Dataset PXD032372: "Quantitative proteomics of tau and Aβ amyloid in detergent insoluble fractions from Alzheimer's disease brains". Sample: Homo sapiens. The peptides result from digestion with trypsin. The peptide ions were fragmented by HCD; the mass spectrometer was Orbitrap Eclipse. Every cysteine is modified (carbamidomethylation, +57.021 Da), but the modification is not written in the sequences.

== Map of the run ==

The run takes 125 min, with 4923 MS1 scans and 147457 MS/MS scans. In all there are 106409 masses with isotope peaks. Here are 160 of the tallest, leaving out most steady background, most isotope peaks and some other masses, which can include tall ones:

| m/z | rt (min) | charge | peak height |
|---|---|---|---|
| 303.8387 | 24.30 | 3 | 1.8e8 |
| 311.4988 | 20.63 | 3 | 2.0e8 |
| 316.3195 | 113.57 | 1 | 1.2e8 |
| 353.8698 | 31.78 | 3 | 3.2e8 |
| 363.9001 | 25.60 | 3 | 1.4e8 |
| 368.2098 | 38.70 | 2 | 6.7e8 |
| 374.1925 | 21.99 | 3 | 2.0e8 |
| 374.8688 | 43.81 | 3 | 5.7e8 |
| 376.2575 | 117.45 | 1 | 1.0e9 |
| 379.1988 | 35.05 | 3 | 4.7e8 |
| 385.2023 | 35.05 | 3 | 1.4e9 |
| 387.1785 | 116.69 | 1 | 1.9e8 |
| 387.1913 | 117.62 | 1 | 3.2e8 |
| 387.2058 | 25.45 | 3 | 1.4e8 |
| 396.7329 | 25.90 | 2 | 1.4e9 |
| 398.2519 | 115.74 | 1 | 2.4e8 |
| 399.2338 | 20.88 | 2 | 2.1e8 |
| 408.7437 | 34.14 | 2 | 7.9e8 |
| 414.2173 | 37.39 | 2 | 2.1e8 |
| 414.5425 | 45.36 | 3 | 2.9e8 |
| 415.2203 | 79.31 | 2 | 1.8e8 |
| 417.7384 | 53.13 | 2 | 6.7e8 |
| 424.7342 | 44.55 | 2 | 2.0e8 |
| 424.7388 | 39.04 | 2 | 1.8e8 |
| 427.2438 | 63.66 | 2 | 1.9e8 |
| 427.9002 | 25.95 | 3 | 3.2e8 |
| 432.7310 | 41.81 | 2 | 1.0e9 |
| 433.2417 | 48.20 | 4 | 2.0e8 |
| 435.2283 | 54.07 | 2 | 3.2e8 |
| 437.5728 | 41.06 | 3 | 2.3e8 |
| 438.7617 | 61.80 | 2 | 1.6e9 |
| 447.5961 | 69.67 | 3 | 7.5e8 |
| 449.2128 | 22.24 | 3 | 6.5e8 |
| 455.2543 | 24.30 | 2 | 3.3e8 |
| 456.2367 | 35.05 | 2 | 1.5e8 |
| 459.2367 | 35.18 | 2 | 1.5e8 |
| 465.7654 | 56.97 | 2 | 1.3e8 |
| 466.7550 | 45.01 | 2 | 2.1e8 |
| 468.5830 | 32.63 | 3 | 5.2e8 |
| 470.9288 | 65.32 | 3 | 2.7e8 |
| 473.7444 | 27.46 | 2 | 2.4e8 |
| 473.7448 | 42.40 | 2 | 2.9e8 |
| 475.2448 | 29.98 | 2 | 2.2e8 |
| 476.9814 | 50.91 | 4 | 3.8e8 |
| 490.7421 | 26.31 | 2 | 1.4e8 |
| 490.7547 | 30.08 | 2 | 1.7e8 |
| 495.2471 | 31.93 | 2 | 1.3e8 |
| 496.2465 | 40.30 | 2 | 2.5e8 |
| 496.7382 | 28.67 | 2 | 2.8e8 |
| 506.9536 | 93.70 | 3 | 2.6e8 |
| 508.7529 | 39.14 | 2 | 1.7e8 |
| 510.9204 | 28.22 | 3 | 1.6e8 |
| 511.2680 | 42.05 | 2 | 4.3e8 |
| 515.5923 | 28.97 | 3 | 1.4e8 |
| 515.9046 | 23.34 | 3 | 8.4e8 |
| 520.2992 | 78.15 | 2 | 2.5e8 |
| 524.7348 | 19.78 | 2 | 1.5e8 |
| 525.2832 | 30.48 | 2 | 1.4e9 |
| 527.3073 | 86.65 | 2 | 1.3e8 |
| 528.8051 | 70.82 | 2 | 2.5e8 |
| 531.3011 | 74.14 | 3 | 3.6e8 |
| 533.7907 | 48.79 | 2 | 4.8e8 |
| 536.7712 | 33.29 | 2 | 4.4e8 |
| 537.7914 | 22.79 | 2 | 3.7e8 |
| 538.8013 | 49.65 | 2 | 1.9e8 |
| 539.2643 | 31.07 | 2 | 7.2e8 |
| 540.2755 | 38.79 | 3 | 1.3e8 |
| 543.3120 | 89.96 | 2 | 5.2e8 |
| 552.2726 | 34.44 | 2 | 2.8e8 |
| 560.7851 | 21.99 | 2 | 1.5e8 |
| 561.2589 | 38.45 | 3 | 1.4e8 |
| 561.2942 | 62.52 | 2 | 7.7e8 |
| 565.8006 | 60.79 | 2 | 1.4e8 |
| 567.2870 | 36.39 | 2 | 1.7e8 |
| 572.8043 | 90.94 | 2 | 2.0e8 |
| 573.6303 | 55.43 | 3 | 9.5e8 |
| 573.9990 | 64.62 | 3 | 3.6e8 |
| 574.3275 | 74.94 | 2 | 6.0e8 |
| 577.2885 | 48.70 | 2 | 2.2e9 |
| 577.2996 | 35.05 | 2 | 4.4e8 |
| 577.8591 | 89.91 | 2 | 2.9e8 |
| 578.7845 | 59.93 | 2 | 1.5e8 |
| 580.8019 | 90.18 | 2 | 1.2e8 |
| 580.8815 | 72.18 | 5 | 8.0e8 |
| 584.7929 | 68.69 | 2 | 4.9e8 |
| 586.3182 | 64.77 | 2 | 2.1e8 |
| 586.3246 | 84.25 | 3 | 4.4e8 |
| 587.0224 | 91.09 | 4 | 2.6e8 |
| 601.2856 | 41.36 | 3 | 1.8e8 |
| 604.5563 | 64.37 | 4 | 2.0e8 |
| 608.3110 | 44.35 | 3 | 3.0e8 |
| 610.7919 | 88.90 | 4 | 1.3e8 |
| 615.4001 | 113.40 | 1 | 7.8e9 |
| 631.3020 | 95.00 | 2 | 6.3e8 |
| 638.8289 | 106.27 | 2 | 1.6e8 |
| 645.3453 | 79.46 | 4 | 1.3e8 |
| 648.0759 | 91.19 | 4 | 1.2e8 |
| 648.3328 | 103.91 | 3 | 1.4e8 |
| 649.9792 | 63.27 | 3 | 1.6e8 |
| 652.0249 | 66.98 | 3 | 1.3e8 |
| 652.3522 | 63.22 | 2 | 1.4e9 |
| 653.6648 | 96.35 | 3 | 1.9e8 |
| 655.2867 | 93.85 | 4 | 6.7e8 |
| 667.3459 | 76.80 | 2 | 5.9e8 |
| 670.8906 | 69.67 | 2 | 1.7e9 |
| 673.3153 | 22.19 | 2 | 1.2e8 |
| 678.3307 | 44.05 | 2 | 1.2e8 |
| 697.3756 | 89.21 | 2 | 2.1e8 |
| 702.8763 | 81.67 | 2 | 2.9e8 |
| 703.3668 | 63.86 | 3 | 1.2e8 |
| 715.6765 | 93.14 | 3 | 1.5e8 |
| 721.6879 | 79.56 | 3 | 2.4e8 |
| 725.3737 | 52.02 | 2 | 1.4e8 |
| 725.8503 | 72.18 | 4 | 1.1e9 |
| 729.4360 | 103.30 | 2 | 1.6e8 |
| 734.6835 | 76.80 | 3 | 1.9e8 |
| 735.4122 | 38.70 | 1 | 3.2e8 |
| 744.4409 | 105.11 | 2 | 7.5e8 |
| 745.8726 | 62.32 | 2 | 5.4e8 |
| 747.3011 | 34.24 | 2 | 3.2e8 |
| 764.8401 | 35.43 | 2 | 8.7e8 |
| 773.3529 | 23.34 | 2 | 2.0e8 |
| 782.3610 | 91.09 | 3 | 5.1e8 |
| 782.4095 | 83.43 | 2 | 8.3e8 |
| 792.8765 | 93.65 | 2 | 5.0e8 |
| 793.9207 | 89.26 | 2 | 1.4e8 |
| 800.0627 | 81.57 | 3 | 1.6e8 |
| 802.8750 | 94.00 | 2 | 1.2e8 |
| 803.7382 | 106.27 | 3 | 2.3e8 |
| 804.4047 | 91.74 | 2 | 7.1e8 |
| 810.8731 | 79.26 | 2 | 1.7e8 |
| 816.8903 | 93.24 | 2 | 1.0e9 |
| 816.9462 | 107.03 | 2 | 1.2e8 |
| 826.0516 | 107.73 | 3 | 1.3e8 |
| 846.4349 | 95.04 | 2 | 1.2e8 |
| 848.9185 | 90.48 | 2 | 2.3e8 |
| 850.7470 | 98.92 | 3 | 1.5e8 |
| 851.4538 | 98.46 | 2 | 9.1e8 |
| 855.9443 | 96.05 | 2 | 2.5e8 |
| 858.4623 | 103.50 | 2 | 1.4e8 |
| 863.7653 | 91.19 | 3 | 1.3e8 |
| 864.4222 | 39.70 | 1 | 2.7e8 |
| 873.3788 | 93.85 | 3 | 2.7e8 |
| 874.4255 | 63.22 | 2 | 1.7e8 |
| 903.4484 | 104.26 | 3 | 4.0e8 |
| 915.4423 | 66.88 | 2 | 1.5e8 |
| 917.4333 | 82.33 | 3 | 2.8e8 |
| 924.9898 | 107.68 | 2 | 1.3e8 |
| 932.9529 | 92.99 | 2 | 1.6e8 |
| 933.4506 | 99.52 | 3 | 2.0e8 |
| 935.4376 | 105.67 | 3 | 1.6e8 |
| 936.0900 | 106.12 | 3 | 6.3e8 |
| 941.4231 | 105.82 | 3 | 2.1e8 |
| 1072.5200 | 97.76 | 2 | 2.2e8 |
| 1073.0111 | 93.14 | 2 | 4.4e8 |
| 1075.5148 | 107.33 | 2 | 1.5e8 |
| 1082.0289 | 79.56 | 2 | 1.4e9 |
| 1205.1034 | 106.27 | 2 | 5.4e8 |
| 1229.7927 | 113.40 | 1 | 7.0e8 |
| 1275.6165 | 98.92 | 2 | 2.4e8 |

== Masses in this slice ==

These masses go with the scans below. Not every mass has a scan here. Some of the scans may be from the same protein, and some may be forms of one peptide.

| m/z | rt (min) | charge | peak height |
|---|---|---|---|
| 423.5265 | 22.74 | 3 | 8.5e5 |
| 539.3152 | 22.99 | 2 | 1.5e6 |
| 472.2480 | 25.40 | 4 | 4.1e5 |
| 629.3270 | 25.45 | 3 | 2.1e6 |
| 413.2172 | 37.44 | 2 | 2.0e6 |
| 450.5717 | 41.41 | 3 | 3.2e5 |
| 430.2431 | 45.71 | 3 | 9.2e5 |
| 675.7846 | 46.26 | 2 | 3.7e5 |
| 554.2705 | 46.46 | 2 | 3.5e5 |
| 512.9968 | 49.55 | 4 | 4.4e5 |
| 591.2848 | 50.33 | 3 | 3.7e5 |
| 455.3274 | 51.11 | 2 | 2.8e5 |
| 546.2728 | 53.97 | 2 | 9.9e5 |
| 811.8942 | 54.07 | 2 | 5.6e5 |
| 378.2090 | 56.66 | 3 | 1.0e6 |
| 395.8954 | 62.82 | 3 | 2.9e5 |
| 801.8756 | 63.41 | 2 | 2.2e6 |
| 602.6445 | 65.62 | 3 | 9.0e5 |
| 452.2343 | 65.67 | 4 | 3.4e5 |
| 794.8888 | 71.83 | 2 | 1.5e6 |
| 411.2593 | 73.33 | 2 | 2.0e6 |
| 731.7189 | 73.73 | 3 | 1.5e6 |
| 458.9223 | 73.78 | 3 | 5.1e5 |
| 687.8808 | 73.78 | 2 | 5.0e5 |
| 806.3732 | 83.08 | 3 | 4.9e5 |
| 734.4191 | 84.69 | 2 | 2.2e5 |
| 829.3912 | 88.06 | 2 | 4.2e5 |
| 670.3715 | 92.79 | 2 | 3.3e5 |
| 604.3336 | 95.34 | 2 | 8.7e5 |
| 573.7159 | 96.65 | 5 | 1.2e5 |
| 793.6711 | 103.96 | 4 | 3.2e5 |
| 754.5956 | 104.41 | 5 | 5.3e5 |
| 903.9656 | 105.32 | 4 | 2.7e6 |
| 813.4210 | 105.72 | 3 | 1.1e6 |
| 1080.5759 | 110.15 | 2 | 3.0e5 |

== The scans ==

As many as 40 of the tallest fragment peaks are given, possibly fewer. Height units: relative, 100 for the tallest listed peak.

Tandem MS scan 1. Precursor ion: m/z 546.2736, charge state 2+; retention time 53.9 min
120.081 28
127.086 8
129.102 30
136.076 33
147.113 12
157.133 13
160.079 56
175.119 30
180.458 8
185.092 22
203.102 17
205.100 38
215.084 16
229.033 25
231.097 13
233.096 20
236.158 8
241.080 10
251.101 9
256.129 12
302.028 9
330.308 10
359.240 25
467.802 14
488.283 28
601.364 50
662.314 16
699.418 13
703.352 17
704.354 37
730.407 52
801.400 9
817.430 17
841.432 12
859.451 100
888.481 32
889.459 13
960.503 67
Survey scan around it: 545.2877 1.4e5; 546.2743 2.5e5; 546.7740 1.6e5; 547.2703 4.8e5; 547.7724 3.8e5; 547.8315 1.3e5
ID: MTEELEALR (99%)
Source protein: Serine/threonine-protein kinase MRCK beta (CDC42BPB, Q9Y5S2) (or a close relative)
Assignments: 175.119 is y1+, 203.102 is int(TE-CO), 205.100 is a2+, 215.084 is b2-H2O+, 231.097 is int(TE), 233.096 is b2+, 359.240 is y3+, 488.283 is y4+, 601.364 is y5+, 730.407 is y6+, 841.432 is y7-H2O+, 859.451 is y7+, 960.503 is y8+

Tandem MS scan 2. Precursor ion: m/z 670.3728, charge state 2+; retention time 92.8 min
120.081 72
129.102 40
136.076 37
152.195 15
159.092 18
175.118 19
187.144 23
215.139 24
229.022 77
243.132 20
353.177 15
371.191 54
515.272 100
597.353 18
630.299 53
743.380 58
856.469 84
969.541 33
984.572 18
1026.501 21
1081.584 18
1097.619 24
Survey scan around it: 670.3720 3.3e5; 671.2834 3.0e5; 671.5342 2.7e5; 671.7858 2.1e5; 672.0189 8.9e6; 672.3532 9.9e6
ID: LEQLLLDGPWR (99%)
Source protein: Serine/threonine-protein kinase MRCK beta (CDC42BPB, Q9Y5S2)
Assignments: 159.092 is immonium W, 175.118 is y1+, 215.139 is a2+, 243.132 is b2+, 353.177 is b3-H2O+, 371.191 is b3+, 515.272 is y4+, 597.353 is b5+, 630.299 is y5+, 743.380 is y6+, 856.469 is y7+, 969.541 is y8+, 1097.619 is y9+

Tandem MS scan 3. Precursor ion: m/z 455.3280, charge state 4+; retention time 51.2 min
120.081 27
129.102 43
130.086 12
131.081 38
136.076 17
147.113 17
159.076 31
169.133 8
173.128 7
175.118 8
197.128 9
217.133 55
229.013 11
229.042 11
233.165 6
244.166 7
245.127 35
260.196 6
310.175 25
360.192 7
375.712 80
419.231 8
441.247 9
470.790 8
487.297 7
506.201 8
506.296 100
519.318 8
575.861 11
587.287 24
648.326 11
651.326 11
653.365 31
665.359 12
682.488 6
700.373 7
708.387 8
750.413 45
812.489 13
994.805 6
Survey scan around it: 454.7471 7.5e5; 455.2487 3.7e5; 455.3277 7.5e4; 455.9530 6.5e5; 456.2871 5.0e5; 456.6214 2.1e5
ID: unknown

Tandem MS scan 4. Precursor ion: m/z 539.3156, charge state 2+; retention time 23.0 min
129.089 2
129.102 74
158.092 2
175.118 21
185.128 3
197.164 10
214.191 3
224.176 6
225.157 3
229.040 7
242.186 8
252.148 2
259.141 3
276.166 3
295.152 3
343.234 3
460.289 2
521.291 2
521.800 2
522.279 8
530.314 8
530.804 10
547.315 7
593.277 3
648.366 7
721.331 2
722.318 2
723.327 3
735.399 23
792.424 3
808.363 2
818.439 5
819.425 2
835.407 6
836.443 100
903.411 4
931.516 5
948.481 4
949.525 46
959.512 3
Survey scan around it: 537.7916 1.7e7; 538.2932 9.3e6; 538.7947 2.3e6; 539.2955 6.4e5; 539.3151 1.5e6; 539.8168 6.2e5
ID: KLTSTSAITR (99%)
Source protein: Phosphofurin acidic cluster sorting protein 1 (PACS1, Q6VY07)
Assignments: 158.092 is y1-NH3+, 175.118 is y1+, 185.128 is int(AI), 214.191 is a2+, 224.176 is b2-H2O+, 225.157 is b2-NH3+, 242.186 is b2+, 259.141 is y2-NH3+, 276.166 is y2+, 343.234 is b3+, 460.289 is y4+, 530.314 is prec-H2O++, 530.804 is prec-NH3++, 547.315 is y5+, 648.366 is y6+, 735.399 is y7+, 818.439 is y8-H2O+, 819.425 is y8-NH3+, 836.443 is y8+, 931.516 is y9-H2O+, 949.525 is y9+

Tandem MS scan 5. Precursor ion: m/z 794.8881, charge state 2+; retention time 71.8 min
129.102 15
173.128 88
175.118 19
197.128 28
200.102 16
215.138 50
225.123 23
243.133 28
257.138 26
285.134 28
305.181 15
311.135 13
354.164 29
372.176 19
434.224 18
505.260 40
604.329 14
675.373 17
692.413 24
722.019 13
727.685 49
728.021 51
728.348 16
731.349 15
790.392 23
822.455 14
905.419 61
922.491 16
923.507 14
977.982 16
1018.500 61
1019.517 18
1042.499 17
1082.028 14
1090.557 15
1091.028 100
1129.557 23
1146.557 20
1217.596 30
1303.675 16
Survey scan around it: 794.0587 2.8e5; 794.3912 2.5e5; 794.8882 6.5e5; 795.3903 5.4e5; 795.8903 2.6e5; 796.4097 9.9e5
ID: ELEAQLDDAVAEASK (99%)
Source protein: Serine/threonine-protein kinase MRCK beta (CDC42BPB, Q9Y5S2)
Assignments: 129.102 is y1-H2O+, 200.102 is int(AQ), 215.138 is a2+, 225.123 is b2-H2O+, 243.133 is b2+, 305.181 is y3+, 354.164 is b3-H2O+, 372.176 is b3+, 434.224 is y4+, 505.260 is y5+, 604.329 is y6+, 790.392 is y8+, 905.419 is y9+, 1018.500 is y10+, 1146.557 is y11+, 1217.596 is y12+

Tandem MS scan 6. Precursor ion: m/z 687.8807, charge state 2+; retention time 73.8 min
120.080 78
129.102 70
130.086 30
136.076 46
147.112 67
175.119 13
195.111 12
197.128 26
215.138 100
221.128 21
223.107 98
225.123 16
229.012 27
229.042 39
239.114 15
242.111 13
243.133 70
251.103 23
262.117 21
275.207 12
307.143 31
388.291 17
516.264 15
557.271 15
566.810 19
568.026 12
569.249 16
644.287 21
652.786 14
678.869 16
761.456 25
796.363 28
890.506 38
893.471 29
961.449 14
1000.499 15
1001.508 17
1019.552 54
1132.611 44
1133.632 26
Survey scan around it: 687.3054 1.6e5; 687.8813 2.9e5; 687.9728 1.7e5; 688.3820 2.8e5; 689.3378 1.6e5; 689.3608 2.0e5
ID: ELLEEMEILKK (99%)
Source protein: Serine/threonine-protein kinase MRCK beta (CDC42BPB, Q9Y5S2)
Assignments: 129.102 is y1-H2O+, 130.086 is y1-NH3+, 147.112 is y1+, 215.138 is a2+, 225.123 is b2-H2O+, 243.133 is b2+, 275.207 is y2+, 388.291 is y3+, 566.810 is y9++, 678.869 is prec-H2O++, 761.456 is y6+, 890.506 is y7+, 1019.552 is y8+, 1132.611 is y9+

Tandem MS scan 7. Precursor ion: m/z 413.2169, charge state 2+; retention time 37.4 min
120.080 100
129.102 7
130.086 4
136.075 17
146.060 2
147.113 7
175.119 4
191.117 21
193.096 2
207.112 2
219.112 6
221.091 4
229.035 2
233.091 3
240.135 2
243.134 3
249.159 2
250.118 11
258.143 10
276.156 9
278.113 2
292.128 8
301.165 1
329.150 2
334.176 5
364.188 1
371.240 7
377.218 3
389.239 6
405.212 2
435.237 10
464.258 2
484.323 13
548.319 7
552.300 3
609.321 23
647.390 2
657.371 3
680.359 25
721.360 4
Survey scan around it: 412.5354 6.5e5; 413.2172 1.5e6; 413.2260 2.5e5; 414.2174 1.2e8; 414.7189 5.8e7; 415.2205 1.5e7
ID: YGGLLM[Oxidation]R (45%) or another sequence or form (55%)
Source protein: DNA-directed RNA polymerases I, II, and III subunit RPABC3 (POLR2H, P52434), if the peptide is right
Assignments: 136.075 is immonium Y, 175.119 is y1+, 193.096 is a2+, 221.091 is b2+, 250.118 is a3+, 278.113 is b3+, 371.240 is y3-CH4SO+, 435.237 is y3+, 484.323 is y4-CH4SO+, 548.319 is y4+

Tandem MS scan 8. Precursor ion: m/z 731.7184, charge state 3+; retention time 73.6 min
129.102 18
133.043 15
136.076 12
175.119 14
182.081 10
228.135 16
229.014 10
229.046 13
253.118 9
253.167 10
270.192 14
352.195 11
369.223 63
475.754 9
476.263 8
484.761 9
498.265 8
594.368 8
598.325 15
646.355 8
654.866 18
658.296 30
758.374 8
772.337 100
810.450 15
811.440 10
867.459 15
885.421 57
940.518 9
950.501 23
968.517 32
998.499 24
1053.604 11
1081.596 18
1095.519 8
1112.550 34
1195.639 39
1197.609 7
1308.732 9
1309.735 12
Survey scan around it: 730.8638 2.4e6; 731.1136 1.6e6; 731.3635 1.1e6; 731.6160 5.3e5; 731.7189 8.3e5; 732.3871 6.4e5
ID: IRPLNSEGTLNLLNCEPPR (99%)
Source protein: Serine/threonine-protein kinase MRCK beta (CDC42BPB, Q9Y5S2)
Assignments: 133.043 is immonium C(cam), 175.119 is y1+, 228.135 is int(LN), 253.167 is b2-NH3+, 270.192 is b2+, 352.195 is y3-NH3+, 369.223 is y3+, 475.754 is b9-H2O++, 484.761 is b9++, 498.265 is y4+, 594.368 is b5+, 598.325 is b11++, 646.355 is b12-NH3++, 654.866 is b12++, 658.296 is y5+, 772.337 is y6+, 810.450 is b7+, 867.459 is b8+, 885.421 is y7+, 940.518 is a9+, 950.501 is b9-H2O+, 968.517 is b9+, 998.499 is y8+, 1053.604 is a10+, 1081.596 is b10+, 1095.519 is y9-NH3+, 1112.550 is y9+, 1195.639 is b11+, 1308.732 is b12+, 1309.735 is b12+ isotope

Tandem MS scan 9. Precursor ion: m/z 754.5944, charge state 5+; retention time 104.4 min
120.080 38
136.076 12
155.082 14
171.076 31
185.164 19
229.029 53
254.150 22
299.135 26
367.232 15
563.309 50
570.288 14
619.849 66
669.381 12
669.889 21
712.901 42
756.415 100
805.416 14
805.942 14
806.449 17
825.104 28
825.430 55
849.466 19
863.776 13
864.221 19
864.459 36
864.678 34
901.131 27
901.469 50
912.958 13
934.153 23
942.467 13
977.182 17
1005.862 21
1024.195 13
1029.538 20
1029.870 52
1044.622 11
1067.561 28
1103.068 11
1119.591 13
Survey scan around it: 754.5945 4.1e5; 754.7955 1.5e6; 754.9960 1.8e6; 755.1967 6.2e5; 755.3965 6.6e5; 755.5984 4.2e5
ID: STQPGVIASQVLDLRDDEFSVSSVLASDVIHATRR (90%)
Source protein: Serine/threonine-protein kinase MRCK beta (CDC42BPB, Q9Y5S2)
Assignments: 120.080 is immonium F, 155.082 is int(PG), 171.076 is b2-H2O+, 254.150 is int(PGV), 299.135 is b3-H2O+, 367.232 is int(PGVI), 563.309 is y10++, 570.288 is b6+, 619.849 is y11++, 669.381 is y12++, 712.901 is y13++, 756.415 is y14++, 805.942 is y15++, 806.449 is y15++ isotope, 825.104 is y22+++, 849.466 is y16++, 901.131 is y24+++, 901.469 is y24+++ isotope, 934.153 is y25+++, 1005.862 is y27+++, 1029.538 is y28+++, 1029.870 is y28+++ isotope

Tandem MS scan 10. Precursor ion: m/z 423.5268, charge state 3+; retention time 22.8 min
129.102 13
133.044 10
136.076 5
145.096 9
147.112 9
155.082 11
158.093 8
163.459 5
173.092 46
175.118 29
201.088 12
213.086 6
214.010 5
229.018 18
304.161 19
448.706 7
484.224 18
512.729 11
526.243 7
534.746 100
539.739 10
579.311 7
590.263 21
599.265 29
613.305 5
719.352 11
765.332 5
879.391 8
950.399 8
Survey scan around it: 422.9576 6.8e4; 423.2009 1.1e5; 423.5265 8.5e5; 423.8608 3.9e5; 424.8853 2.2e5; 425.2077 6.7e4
ID: AETACFREER (99%)
Source protein: Serine/threonine-protein kinase MRCK beta (CDC42BPB, Q9Y5S2) (or a close relative)
Assignments: 133.044 is immonium C(cam), 158.093 is y1-NH3+, 173.092 is a2+, 175.118 is y1+, 201.088 is b2+, 304.161 is y2+, 448.706 is y6++, 484.224 is y7++, 526.243 is y8-NH3++, 534.746 is y8++, 590.263 is y9-H2O++, 599.265 is y9++, 719.352 is y5-NH3+, 879.391 is y6-NH3+, 950.399 is y7-NH3+

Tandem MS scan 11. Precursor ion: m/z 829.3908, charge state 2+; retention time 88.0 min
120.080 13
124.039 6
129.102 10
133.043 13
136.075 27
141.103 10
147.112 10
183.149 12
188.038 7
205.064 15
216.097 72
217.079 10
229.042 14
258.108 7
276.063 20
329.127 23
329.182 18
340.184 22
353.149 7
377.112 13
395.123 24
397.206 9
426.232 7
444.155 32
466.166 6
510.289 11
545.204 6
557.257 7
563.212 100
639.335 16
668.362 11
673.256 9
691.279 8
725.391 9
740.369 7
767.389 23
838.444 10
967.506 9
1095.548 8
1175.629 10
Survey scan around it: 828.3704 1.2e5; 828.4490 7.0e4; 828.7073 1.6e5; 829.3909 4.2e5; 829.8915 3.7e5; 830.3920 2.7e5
ID: SQLPLEGLEQPACDT (99%)
Source protein: Serine/threonine-protein kinase MRCK beta (CDC42BPB, Q9Y5S2)
Assignments: 133.043 is immonium C(cam), 216.097 is b2+, 217.079 is y2-H2O+, 258.108 is int(EQ), 276.063 is int(CD), 329.127 is int(PAC), 329.182 is b3+, 340.184 is int(PLE), 377.112 is y3-H2O+, 395.123 is y3+, 397.206 is int(PLEG), 426.232 is b4+, 444.155 is int(PACD), 466.166 is y4+, 510.289 is int(PLEGL), 545.204 is y5-H2O+, 563.212 is y5+, 639.335 is int(PLEGLE), 668.362 is b6+, 673.256 is y6-H2O+, 691.279 is y6+, 725.391 is b7+, 967.506 is b9+, 1095.548 is b10+

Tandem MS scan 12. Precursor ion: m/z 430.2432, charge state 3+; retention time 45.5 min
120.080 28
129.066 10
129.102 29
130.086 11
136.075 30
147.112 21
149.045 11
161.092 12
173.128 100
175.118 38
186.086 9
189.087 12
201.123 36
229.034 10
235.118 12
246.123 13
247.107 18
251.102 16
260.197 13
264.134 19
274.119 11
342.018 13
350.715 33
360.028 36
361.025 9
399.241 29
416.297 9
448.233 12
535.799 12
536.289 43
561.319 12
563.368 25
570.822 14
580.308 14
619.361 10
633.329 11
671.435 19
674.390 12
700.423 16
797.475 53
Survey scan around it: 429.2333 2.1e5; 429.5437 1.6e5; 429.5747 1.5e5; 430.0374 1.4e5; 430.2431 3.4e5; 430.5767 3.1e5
ID: SLQYPHFLKR (99%)
Source protein: Phosphofurin acidic cluster sorting protein 1 (PACS1, Q6VY07) (or a close relative)
Assignments: 120.080 is immonium F, 136.075 is immonium Y, 173.128 is a2+, 175.118 is y1+, 201.123 is b2+, 235.118 is int(PH), 350.715 is y5++, 399.241 is y6++, 416.297 is y3+, 536.289 is y8-NH3++, 563.368 is y4+, 700.423 is y5+, 797.475 is y6+

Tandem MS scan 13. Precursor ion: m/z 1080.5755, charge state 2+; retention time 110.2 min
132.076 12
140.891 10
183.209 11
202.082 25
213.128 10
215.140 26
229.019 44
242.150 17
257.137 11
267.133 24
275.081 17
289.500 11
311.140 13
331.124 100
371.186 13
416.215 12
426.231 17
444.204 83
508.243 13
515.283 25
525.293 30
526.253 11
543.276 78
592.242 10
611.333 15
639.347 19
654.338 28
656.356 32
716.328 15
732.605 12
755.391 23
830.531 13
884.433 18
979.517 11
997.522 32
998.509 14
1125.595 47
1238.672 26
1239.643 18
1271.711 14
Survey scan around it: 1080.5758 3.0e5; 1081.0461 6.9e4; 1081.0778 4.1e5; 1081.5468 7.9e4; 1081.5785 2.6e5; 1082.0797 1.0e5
ID: SNEIVLPASGLVETELQLTF (85%) or another sequence or form (15%)
Source protein: Phosphofurin acidic cluster sorting protein 1 (PACS1, Q6VY07)
Assignments: 202.082 is b2+, 267.133 is y2+, 331.124 is b3+, 416.215 is a4+, 426.231 is int(PASGL), 444.204 is b4+, 515.283 is a5+, 526.253 is b5-NH3+, 543.276 is b5+, 656.356 is b6+

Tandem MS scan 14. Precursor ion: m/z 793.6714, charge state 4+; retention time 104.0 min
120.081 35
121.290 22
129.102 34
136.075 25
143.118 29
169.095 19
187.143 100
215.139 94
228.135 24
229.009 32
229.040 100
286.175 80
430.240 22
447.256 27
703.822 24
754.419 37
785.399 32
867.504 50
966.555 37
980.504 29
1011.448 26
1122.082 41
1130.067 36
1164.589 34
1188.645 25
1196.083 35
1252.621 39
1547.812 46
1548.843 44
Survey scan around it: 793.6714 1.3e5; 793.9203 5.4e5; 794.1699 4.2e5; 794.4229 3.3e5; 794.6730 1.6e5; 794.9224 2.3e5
ID: TLAVGLINMAEVM[Oxidation]QHPNEGALVLGLHSNVK (75%) or TLAVGLINM[Oxidation]AEVMQHPNEGALVLGLHSNVK (10%)
Source protein: Phosphofurin acidic cluster sorting protein 1 (PACS1, Q6VY07)
Assignments (best match): 129.102 is y1-H2O+, 187.143 is a2+, 215.139 is b2+, 228.135 is int(IN), 286.175 is b3+, 447.256 is y4+, 754.419 is y7+, 867.504 is y8+, 980.504 is y18++, 1252.621 is y23++

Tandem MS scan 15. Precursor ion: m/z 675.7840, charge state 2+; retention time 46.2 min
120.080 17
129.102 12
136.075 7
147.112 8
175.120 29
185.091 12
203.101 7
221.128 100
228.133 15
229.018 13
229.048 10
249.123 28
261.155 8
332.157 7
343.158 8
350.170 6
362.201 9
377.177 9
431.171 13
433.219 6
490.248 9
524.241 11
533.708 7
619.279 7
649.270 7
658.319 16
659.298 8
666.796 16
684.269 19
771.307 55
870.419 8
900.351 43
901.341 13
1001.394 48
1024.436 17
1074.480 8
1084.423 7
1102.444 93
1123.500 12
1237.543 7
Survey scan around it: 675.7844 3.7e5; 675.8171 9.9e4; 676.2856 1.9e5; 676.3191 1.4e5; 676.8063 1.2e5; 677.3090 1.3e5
ID: TFTTESCFSDR (99%)
Source protein: Serine/threonine-protein kinase MRCK beta (CDC42BPB, Q9Y5S2)
Assignments: 120.080 is immonium F, 175.120 is y1+, 185.091 is int(TT-H2O), 203.101 is int(TT), 221.128 is a2+, 249.123 is b2+, 332.157 is b3-H2O+, 350.170 is b3+, 377.177 is y3+, 524.241 is y4+, 684.269 is y5+, 771.307 is y6+, 900.351 is y7+, 1001.394 is y8+, 1102.444 is y9+

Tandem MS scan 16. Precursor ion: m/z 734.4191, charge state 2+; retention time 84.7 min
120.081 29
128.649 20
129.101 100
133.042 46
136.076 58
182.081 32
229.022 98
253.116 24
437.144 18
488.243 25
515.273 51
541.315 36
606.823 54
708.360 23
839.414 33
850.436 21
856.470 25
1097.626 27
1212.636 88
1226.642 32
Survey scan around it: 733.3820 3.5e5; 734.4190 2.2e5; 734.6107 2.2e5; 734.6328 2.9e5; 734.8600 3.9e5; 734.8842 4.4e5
Relative to scan 2, this peptide measures about 128.09 Da heavier. Recurring here: scan 2's y4+, y7+ and y9+.
ID: KLEQLLLDGPWR (90%)
Source protein: Serine/threonine-protein kinase MRCK beta (CDC42BPB, Q9Y5S2)
Assignments: 515.273 is y4+, 856.470 is y7+, 1097.626 is y9+, 1226.642 is y10+

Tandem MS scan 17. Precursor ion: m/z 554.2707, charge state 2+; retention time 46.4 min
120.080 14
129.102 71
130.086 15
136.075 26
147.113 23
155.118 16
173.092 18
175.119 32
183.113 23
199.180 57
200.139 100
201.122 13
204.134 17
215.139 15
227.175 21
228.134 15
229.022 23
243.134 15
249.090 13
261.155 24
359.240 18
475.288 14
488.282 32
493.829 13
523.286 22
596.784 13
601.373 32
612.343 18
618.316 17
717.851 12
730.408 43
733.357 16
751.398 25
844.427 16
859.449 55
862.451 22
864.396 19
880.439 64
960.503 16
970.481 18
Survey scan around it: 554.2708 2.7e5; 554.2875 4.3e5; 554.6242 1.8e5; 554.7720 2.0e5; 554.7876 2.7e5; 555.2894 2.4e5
Compared with scan 1, the neutral mass is about 15.99 Da heavier. Shared peaks include scan 1's y1+, y3+, y4+, y6+, y7+ and y8+. Moved by the same mass: scan 1's b2+ to 249.090.
ID: M[Oxidation]TEELEALR (99%)
Source protein: Serine/threonine-protein kinase MRCK beta (CDC42BPB, Q9Y5S2) (or a close relative)
Assignments: 175.119 is y1+, 249.090 is b2+, 359.240 is y3+, 488.282 is y4+, 730.408 is y6+, 859.449 is y7+, 960.503 is y8+

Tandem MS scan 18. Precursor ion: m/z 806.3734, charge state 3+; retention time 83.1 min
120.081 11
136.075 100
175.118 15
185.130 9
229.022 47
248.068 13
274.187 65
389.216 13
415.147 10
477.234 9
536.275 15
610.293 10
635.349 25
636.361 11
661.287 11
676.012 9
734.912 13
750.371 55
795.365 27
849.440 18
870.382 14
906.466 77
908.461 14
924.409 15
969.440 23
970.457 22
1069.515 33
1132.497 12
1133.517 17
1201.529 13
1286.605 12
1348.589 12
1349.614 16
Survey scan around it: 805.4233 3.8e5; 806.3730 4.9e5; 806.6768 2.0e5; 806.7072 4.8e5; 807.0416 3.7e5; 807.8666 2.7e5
ID: SCSPTHVTVYSEYGVDVFDVR (99%)
Source protein: Serine/threonine-protein kinase MRCK beta (CDC42BPB, Q9Y5S2)
Assignments: 120.081 is immonium F, 136.075 is immonium Y, 175.118 is y1+, 248.068 is b2+, 274.187 is y2+, 389.216 is y3+, 536.275 is y4+, 635.349 is y5+, 750.371 is y6+, 849.440 is y7+, 870.382 is b8+, 906.466 is y8+, 969.440 is b9+, 1069.515 is y9+, 1132.497 is b10+, 1201.529 is b11-H2O+, 1348.589 is b12+

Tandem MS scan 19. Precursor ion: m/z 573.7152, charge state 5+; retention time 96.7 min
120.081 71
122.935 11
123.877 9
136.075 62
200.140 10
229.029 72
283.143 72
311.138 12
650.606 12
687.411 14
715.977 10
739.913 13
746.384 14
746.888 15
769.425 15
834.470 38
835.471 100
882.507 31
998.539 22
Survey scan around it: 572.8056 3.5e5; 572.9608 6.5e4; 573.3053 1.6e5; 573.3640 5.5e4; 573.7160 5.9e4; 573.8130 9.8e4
ID: unidentified

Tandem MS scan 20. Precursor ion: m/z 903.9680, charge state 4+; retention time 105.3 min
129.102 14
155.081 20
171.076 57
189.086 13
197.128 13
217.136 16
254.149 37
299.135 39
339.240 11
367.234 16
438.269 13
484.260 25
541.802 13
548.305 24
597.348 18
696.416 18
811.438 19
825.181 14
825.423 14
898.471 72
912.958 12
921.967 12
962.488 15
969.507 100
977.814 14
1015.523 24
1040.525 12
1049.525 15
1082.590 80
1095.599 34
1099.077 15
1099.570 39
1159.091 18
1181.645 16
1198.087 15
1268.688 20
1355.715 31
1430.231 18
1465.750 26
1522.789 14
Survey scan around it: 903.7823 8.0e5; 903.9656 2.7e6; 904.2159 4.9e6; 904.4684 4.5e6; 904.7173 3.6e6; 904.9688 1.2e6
ID: STQPGVIASQVLDLRDDEFSVSSVLASDVIHATR (90%)
Source protein: Serine/threonine-protein kinase MRCK beta (CDC42BPB, Q9Y5S2)
Assignments: 155.081 is int(PG), 171.076 is b2-H2O+, 189.086 is b2+, 254.149 is int(PGV), 299.135 is b3-H2O+, 367.234 is int(PGVI), 438.269 is int(PGVIA), 484.260 is y4+, 541.802 is y10++, 597.348 is y5+, 696.416 is y6+, 811.438 is y7+, 898.471 is y8+, 969.507 is b10+, 1082.590 is y10+, 1099.570 is y31+++, 1159.091 is y21++, 1181.645 is b12+, 1268.688 is y12+, 1355.715 is y13+, 1430.231 is y26++, 1465.750 is y27++

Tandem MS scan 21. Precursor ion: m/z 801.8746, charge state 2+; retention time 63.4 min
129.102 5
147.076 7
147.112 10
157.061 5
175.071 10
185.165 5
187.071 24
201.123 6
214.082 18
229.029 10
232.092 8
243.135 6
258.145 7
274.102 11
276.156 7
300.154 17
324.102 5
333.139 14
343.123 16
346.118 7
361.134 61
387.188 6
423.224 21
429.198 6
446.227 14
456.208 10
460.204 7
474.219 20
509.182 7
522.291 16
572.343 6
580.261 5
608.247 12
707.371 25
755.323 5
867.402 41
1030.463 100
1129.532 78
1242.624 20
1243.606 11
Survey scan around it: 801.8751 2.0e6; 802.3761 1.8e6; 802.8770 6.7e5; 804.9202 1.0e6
ID: SSGEIVYCGQVFEK (99%)
Source protein: Large ribosomal subunit protein eL20 (RPL18A, Q02543)
Assignments: 129.102 is y1-H2O+, 147.076 is a2+, 147.112 is y1+, 157.061 is b2-H2O+, 175.071 is b2+, 187.071 is int(GE), 214.082 is b3-H2O+, 232.092 is b3+, 243.135 is int(EI), 258.145 is y2-H2O+, 274.102 is int(SGE), 276.156 is y2+, 300.154 is int(GEI), 324.102 is int(YC), 333.139 is a4+, 343.123 is b4-H2O+, 346.118 is int(CGQ), 361.134 is b4+, 387.188 is int(SGEI), 423.224 is y3+, 446.227 is a5+, 456.208 is b5-H2O+, 474.219 is b5+, 509.182 is int(YCGQ), 522.291 is y4+, 707.371 is y6+, 867.402 is y7+, 1030.463 is y8+, 1129.532 is y9+, 1242.624 is y10+

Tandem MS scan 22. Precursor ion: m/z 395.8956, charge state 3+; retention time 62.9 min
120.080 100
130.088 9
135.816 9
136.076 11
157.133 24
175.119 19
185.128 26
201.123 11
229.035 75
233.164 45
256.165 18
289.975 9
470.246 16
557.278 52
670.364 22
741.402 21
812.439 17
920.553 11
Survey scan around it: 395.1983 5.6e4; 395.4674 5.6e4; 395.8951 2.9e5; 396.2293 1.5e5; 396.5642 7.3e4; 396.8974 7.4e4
ID: FILAALSASHR (99%)
Source protein: Headcase protein homolog (HECA, Q9UBI9)
Assignments: 120.080 is immonium F, 157.133 is int(LA-CO), 175.119 is y1+, 185.128 is int(LA), 201.123 is int(LS), 233.164 is a2+, 256.165 is int(LAA), 470.246 is y4+, 557.278 is y5+, 670.364 is y6+, 741.402 is y7+, 812.439 is y8+

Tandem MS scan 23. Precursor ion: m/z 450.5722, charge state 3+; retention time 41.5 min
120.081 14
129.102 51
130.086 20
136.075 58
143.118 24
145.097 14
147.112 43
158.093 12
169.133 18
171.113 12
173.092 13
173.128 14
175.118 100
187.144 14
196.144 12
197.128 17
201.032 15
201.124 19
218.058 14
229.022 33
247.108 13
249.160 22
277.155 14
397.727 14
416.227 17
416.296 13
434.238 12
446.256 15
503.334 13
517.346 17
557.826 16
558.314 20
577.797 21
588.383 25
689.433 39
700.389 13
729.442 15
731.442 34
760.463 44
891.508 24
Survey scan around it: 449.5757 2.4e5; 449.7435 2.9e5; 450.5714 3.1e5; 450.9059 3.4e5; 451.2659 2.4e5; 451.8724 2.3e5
ID: GCQLMATATLKR (99%)
Source protein: Serine/threonine-protein kinase MRCK beta (CDC42BPB, Q9Y5S2)
Assignments: 158.093 is y1-NH3+, 175.118 is y1+, 218.058 is b2+, 416.296 is y3+, 446.256 is y8++, 517.346 is y4+, 557.826 is y10-H2O++, 558.314 is y10-NH3++, 588.383 is y5+, 689.433 is y6+, 760.463 is y7+, 891.508 is y8+

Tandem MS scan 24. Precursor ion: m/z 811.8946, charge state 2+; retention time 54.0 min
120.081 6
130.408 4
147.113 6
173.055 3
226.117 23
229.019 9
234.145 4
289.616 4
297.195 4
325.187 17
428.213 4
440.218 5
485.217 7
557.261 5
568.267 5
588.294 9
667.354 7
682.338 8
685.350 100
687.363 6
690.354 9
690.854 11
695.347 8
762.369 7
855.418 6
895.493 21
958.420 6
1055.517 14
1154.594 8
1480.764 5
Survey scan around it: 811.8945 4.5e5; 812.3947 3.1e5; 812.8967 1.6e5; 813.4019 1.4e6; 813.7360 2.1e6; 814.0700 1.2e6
ID: DGAPQVCPIPPEQSK (99%)
Source protein: Serine/threonine-protein kinase MRCK beta (CDC42BPB, Q9Y5S2)
Assignments: 147.113 is y1+, 173.055 is b2+, 226.117 is int(PQ), 234.145 is y2+, 325.187 is int(PQV), 485.217 is int(PQVC), 568.267 is b6+, 588.294 is y5+, 667.354 is y6-H2O+, 685.350 is y6+, 690.354 is y12++, 690.854 is y12++ isotope, 895.493 is y8+, 1055.517 is y9+, 1154.594 is y10+

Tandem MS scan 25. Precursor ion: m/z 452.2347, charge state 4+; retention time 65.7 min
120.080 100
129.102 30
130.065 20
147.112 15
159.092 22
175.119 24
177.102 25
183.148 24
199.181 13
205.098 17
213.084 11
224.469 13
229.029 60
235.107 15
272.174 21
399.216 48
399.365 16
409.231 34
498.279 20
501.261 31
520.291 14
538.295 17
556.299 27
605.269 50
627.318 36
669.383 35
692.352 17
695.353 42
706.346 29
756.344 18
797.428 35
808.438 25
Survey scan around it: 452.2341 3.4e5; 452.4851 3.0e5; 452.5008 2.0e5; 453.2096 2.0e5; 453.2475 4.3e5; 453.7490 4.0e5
ID: FKVSDEVGFGLEHVSR (90%)
Source protein: Phosphofurin acidic cluster sorting protein 1 (PACS1, Q6VY07)
Assignments: 120.080 is immonium F, 175.119 is y1+, 399.216 is y7++, 498.279 is y4+, 501.261 is y9++, 627.318 is y5+, 706.346 is b6+, 797.428 is y7+

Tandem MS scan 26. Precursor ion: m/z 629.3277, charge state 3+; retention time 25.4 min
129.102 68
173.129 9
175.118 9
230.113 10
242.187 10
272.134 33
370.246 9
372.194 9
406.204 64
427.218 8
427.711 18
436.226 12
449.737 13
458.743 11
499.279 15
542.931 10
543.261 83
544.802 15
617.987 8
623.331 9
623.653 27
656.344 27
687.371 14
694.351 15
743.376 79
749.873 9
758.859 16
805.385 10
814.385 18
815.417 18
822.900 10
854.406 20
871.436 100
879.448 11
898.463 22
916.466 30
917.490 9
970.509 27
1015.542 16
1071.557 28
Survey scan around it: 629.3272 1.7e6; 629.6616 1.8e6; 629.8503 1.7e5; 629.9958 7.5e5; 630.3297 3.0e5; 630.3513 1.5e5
ID: KLQESTQTVQSLHGSSR (99%)
Source protein: Serine/threonine-protein kinase MRCK beta (CDC42BPB, Q9Y5S2)
Assignments: 175.118 is y1+, 230.113 is int(TQ), 242.187 is b2+, 272.134 is y5++, 370.246 is b3+, 372.194 is y7++, 406.204 is y4+, 427.218 is y8-H2O++, 427.711 is y8-NH3++, 436.226 is y8++, 449.737 is b8-H2O++, 458.743 is b8++, 499.279 is b4+, 543.261 is y5+, 623.331 is prec-H2O+++, 623.653 is prec-NH3+++, 656.344 is y6+, 687.371 is b6+, 694.351 is y13++, 743.376 is y7+, 749.873 is y14-H2O++, 758.859 is y14++, 814.385 is y15-NH3++, 815.417 is b7+, 822.900 is y15++, 854.406 is y8-NH3+, 871.436 is y8+, 879.448 is y16++, 898.463 is b8-H2O+, 916.466 is b8+, 970.509 is y9+, 1015.542 is b9+, 1071.557 is y10+

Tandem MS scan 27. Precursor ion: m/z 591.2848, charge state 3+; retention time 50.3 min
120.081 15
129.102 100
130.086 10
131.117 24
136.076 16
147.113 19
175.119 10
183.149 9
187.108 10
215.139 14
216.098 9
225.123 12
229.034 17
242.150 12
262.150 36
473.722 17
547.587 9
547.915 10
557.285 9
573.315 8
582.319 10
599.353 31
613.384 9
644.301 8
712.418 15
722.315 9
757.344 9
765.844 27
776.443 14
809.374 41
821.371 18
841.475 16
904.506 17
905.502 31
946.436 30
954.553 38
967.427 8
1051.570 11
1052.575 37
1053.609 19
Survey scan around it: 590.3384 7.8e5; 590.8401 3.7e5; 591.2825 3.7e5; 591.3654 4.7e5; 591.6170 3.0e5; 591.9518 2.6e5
ID: LQGDANNLHGFEVDSR (90%)
Source protein: DNA-directed RNA polymerases I, II, and III subunit RPABC3 (POLR2H, P52434)
Assignments: 120.081 is immonium F, 175.119 is y1+, 225.123 is b2-NH3+, 242.150 is b2+, 262.150 is y2+, 473.722 is y8++, 644.301 is y11++, 757.344 is y14-NH3++, 765.844 is y14++, 809.374 is y7+, 821.371 is y15-NH3++, 946.436 is y8+

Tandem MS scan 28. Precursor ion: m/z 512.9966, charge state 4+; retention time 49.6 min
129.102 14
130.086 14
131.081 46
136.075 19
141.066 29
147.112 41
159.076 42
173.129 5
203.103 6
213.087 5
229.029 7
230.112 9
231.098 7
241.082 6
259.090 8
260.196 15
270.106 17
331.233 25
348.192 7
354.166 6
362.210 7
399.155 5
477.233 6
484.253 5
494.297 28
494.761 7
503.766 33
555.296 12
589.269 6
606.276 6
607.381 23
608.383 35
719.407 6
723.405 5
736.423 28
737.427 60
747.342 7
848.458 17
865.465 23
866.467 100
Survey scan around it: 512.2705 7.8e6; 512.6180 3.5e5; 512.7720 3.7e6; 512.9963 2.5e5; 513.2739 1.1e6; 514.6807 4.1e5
ID: HNEMEEAVGTIKDKYER (60%) or another sequence or form (40%)
Source protein: Serine/threonine-protein kinase MRCK beta (CDC42BPB, Q9Y5S2), if the peptide is right
Assignments: 136.075 is immonium Y, 555.296 is y9++, 606.276 is b11++
Likely also present: GTEELYAIK, 2+, precursor 512.27. Ions: 147.112 is y1+, 159.076 is b2+, 260.196 is y2+, 331.233 is y3+, 494.297 is y4+, 607.381 is y5+, 736.423 is y6+, 865.465 is y7+

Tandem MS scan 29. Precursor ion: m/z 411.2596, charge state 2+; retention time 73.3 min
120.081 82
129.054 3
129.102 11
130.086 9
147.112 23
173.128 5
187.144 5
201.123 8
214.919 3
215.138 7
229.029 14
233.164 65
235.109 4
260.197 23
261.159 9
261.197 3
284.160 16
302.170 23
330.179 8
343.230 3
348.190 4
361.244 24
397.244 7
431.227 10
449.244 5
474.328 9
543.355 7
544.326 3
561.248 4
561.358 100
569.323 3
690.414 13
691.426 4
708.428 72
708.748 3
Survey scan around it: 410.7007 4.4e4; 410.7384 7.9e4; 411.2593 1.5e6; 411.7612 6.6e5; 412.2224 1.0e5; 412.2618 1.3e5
ID: LFSLTLK (98%)
Source protein: Phosphofurin acidic cluster sorting protein 1 (PACS1, Q6VY07) (or a close relative)
Assignments: 120.081 is immonium F, 129.102 is y1-H2O+, 130.086 is y1-NH3+, 147.112 is y1+, 173.128 is int(SL-CO), 187.144 is int(LT-CO), 201.123 is int(SL), 215.138 is int(LT), 233.164 is a2+, 235.109 is int(FS), 260.197 is y2+, 261.159 is b2+, 284.160 is int(SLT-H2O), 302.170 is int(SLT), 330.179 is b3-H2O+, 343.230 is y3-H2O+, 348.190 is b3+, 361.244 is y3+, 474.328 is y4+, 543.355 is y5-H2O+, 561.358 is y5+, 690.414 is y6-H2O+, 708.428 is y6+

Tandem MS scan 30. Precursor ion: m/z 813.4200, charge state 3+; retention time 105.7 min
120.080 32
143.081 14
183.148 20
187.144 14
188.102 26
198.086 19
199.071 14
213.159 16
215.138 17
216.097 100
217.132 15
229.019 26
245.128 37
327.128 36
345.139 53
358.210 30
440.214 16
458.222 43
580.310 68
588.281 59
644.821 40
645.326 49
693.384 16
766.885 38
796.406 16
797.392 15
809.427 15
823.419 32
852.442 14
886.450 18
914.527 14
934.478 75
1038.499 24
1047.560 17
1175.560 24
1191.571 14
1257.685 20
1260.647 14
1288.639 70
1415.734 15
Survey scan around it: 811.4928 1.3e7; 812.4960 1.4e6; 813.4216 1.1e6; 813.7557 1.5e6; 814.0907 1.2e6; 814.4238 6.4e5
ID: NTEILPPGSHTGFSGLHLPFIGF (90%)
Source protein: Serine/threonine-protein kinase MRCK beta (CDC42BPB, Q9Y5S2)
Assignments: 120.080 is immonium F, 188.102 is a2+, 198.086 is b2-H2O+, 199.071 is b2-NH3+, 216.097 is b2+, 217.132 is int(PF-CO), 245.128 is int(PF), 327.128 is b3-H2O+, 345.139 is b3+, 358.210 is int(LPF), 440.214 is b4-H2O+, 458.222 is b4+, 580.310 is y5+, 693.384 is y6+, 934.478 is y18++, 1047.560 is y20++

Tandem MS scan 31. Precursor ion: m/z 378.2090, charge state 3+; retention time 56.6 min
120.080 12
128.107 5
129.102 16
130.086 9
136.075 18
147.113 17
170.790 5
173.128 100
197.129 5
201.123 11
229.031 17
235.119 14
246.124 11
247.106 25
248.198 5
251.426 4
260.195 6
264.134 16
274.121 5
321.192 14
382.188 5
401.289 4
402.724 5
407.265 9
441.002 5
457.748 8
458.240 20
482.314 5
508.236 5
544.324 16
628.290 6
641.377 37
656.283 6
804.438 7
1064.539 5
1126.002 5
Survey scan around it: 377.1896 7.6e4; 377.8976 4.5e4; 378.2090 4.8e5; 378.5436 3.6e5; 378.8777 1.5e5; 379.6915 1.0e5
Relative to scan 12, the neutral mass is about 156.10 Da lighter. The peaks in common include scan 12's b2+. Moved by the same mass, divided by the ion's charge: scan 12's y3+ to 260.195 (y2+ here), y4+ to 407.265 (y3+ here), y5+ to 544.324 (y4+ here), y6+ to 641.377 (y5+ here), y6++ to 321.192 (y5++ here).
ID: SLQYPHFLK (99%)
Source protein: Phosphofurin acidic cluster sorting protein 1 (PACS1, Q6VY07) (or a close relative)
Assignments: 120.080 is immonium F, 129.102 is y1-H2O+, 130.086 is y1-NH3+, 136.075 is immonium Y, 147.113 is y1+, 173.128 is a2+, 201.123 is b2+, 235.119 is int(PH), 260.195 is y2+, 321.192 is y5++, 382.188 is int(PHF), 402.724 is y6++, 407.265 is y3+, 458.240 is y7-NH3++, 544.324 is y4+, 641.377 is y5+, 804.438 is y6+

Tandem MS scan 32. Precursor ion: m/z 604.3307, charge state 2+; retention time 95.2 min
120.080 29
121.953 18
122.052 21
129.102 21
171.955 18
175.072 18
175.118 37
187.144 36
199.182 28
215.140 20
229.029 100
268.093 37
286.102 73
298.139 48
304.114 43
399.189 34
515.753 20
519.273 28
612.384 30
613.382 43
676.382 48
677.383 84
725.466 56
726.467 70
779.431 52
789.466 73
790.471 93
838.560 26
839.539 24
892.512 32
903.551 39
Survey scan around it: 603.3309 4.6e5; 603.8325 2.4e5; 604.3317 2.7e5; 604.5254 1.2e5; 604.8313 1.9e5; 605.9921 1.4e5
ID: none found

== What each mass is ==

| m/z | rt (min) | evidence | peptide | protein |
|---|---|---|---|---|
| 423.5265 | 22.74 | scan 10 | AETACFREER | CDC42BPB (or a close relative) |
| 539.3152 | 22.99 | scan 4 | KLTSTSAITR | PACS1 |
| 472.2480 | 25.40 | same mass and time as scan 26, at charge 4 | KLQESTQTVQSLHGSSR | CDC42BPB |
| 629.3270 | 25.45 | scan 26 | KLQESTQTVQSLHGSSR | CDC42BPB |
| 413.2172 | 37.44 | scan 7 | YGGLLM[Oxidation]R (only a guess) | POLR2H, if the peptide is right |
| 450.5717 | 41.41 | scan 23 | GCQLMATATLKR | CDC42BPB |
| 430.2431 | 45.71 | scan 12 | SLQYPHFLKR | PACS1 (or a close relative) |
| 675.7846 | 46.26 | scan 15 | TFTTESCFSDR | CDC42BPB |
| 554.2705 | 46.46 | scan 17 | M[Oxidation]TEELEALR | CDC42BPB (or a close relative) |
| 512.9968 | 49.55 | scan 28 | HNEMEEAVGTIKDKYER (uncertain) | CDC42BPB, if the peptide is right |
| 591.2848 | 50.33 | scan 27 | LQGDANNLHGFEVDSR | POLR2H |
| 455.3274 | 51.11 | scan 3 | not assigned | - |
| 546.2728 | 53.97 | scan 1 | MTEELEALR | CDC42BPB (or a close relative) |
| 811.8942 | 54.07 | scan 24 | DGAPQVCPIPPEQSK | CDC42BPB |
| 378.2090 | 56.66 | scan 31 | SLQYPHFLK | PACS1 (or a close relative) |
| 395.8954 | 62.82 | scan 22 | FILAALSASHR | HECA |
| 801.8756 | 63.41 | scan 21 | SSGEIVYCGQVFEK | RPL18A |
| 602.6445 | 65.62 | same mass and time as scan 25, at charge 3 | FKVSDEVGFGLEHVSR | PACS1 |
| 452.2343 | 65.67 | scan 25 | FKVSDEVGFGLEHVSR | PACS1 |
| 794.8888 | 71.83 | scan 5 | ELEAQLDDAVAEASK | CDC42BPB |
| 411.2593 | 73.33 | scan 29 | LFSLTLK | PACS1 (or a close relative) |
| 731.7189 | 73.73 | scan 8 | IRPLNSEGTLNLLNCEPPR | CDC42BPB |
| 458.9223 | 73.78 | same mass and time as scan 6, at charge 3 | ELLEEMEILKK | CDC42BPB |
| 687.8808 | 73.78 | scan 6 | ELLEEMEILKK | CDC42BPB |
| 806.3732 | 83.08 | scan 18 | SCSPTHVTVYSEYGVDVFDVR | CDC42BPB |
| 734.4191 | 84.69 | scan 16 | KLEQLLLDGPWR | CDC42BPB |
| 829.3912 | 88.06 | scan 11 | SQLPLEGLEQPACDT | CDC42BPB |
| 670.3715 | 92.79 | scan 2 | LEQLLLDGPWR | CDC42BPB |
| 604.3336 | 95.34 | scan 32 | not assigned | - |
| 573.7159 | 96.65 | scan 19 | not assigned | - |
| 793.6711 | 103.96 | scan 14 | TLAVGLINMAEVM[Oxidation]QHPNEGALVLGLHSNVK (site uncertain) | PACS1 |
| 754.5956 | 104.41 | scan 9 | STQPGVIASQVLDLRDDEFSVSSVLASDVIHATRR | CDC42BPB |
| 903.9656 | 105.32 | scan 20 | STQPGVIASQVLDLRDDEFSVSSVLASDVIHATR | CDC42BPB |
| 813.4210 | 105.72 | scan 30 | NTEILPPGSHTGFSGLHLPFIGF | CDC42BPB |
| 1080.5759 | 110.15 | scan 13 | SNEIVLPASGLVETELQLTF | PACS1 |

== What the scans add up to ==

- Scans 1, 2, 5, 6, 8, 9, 10, 11, 15, 16, 17, 18, 20, 23, 24, 26 and 30: 16 peptides of Serine/threonine-protein kinase MRCK beta (CDC42BPB, Q9Y5S2). These scans cover residues 9-20, 116-125, 379-412, 460-476, 628-642, 842-850, 920-930, 1069-1083, 1136-1170, 1327-1338, 1470-1490, 1503-1521 and 1697-1711 of its 1711 residues. 2 of the peptides could also come from a close relative. Scan 28 may belong here too.
- Scans 4, 12, 13, 14, 25, 29 and 31: 7 peptides of Phosphofurin acidic cluster sorting protein 1 (PACS1, Q6VY07). These scans cover residues 120-126, 156-185, 210-239, 317-326 and 341-356 of its 963 residues. 3 of the peptides could also come from a close relative.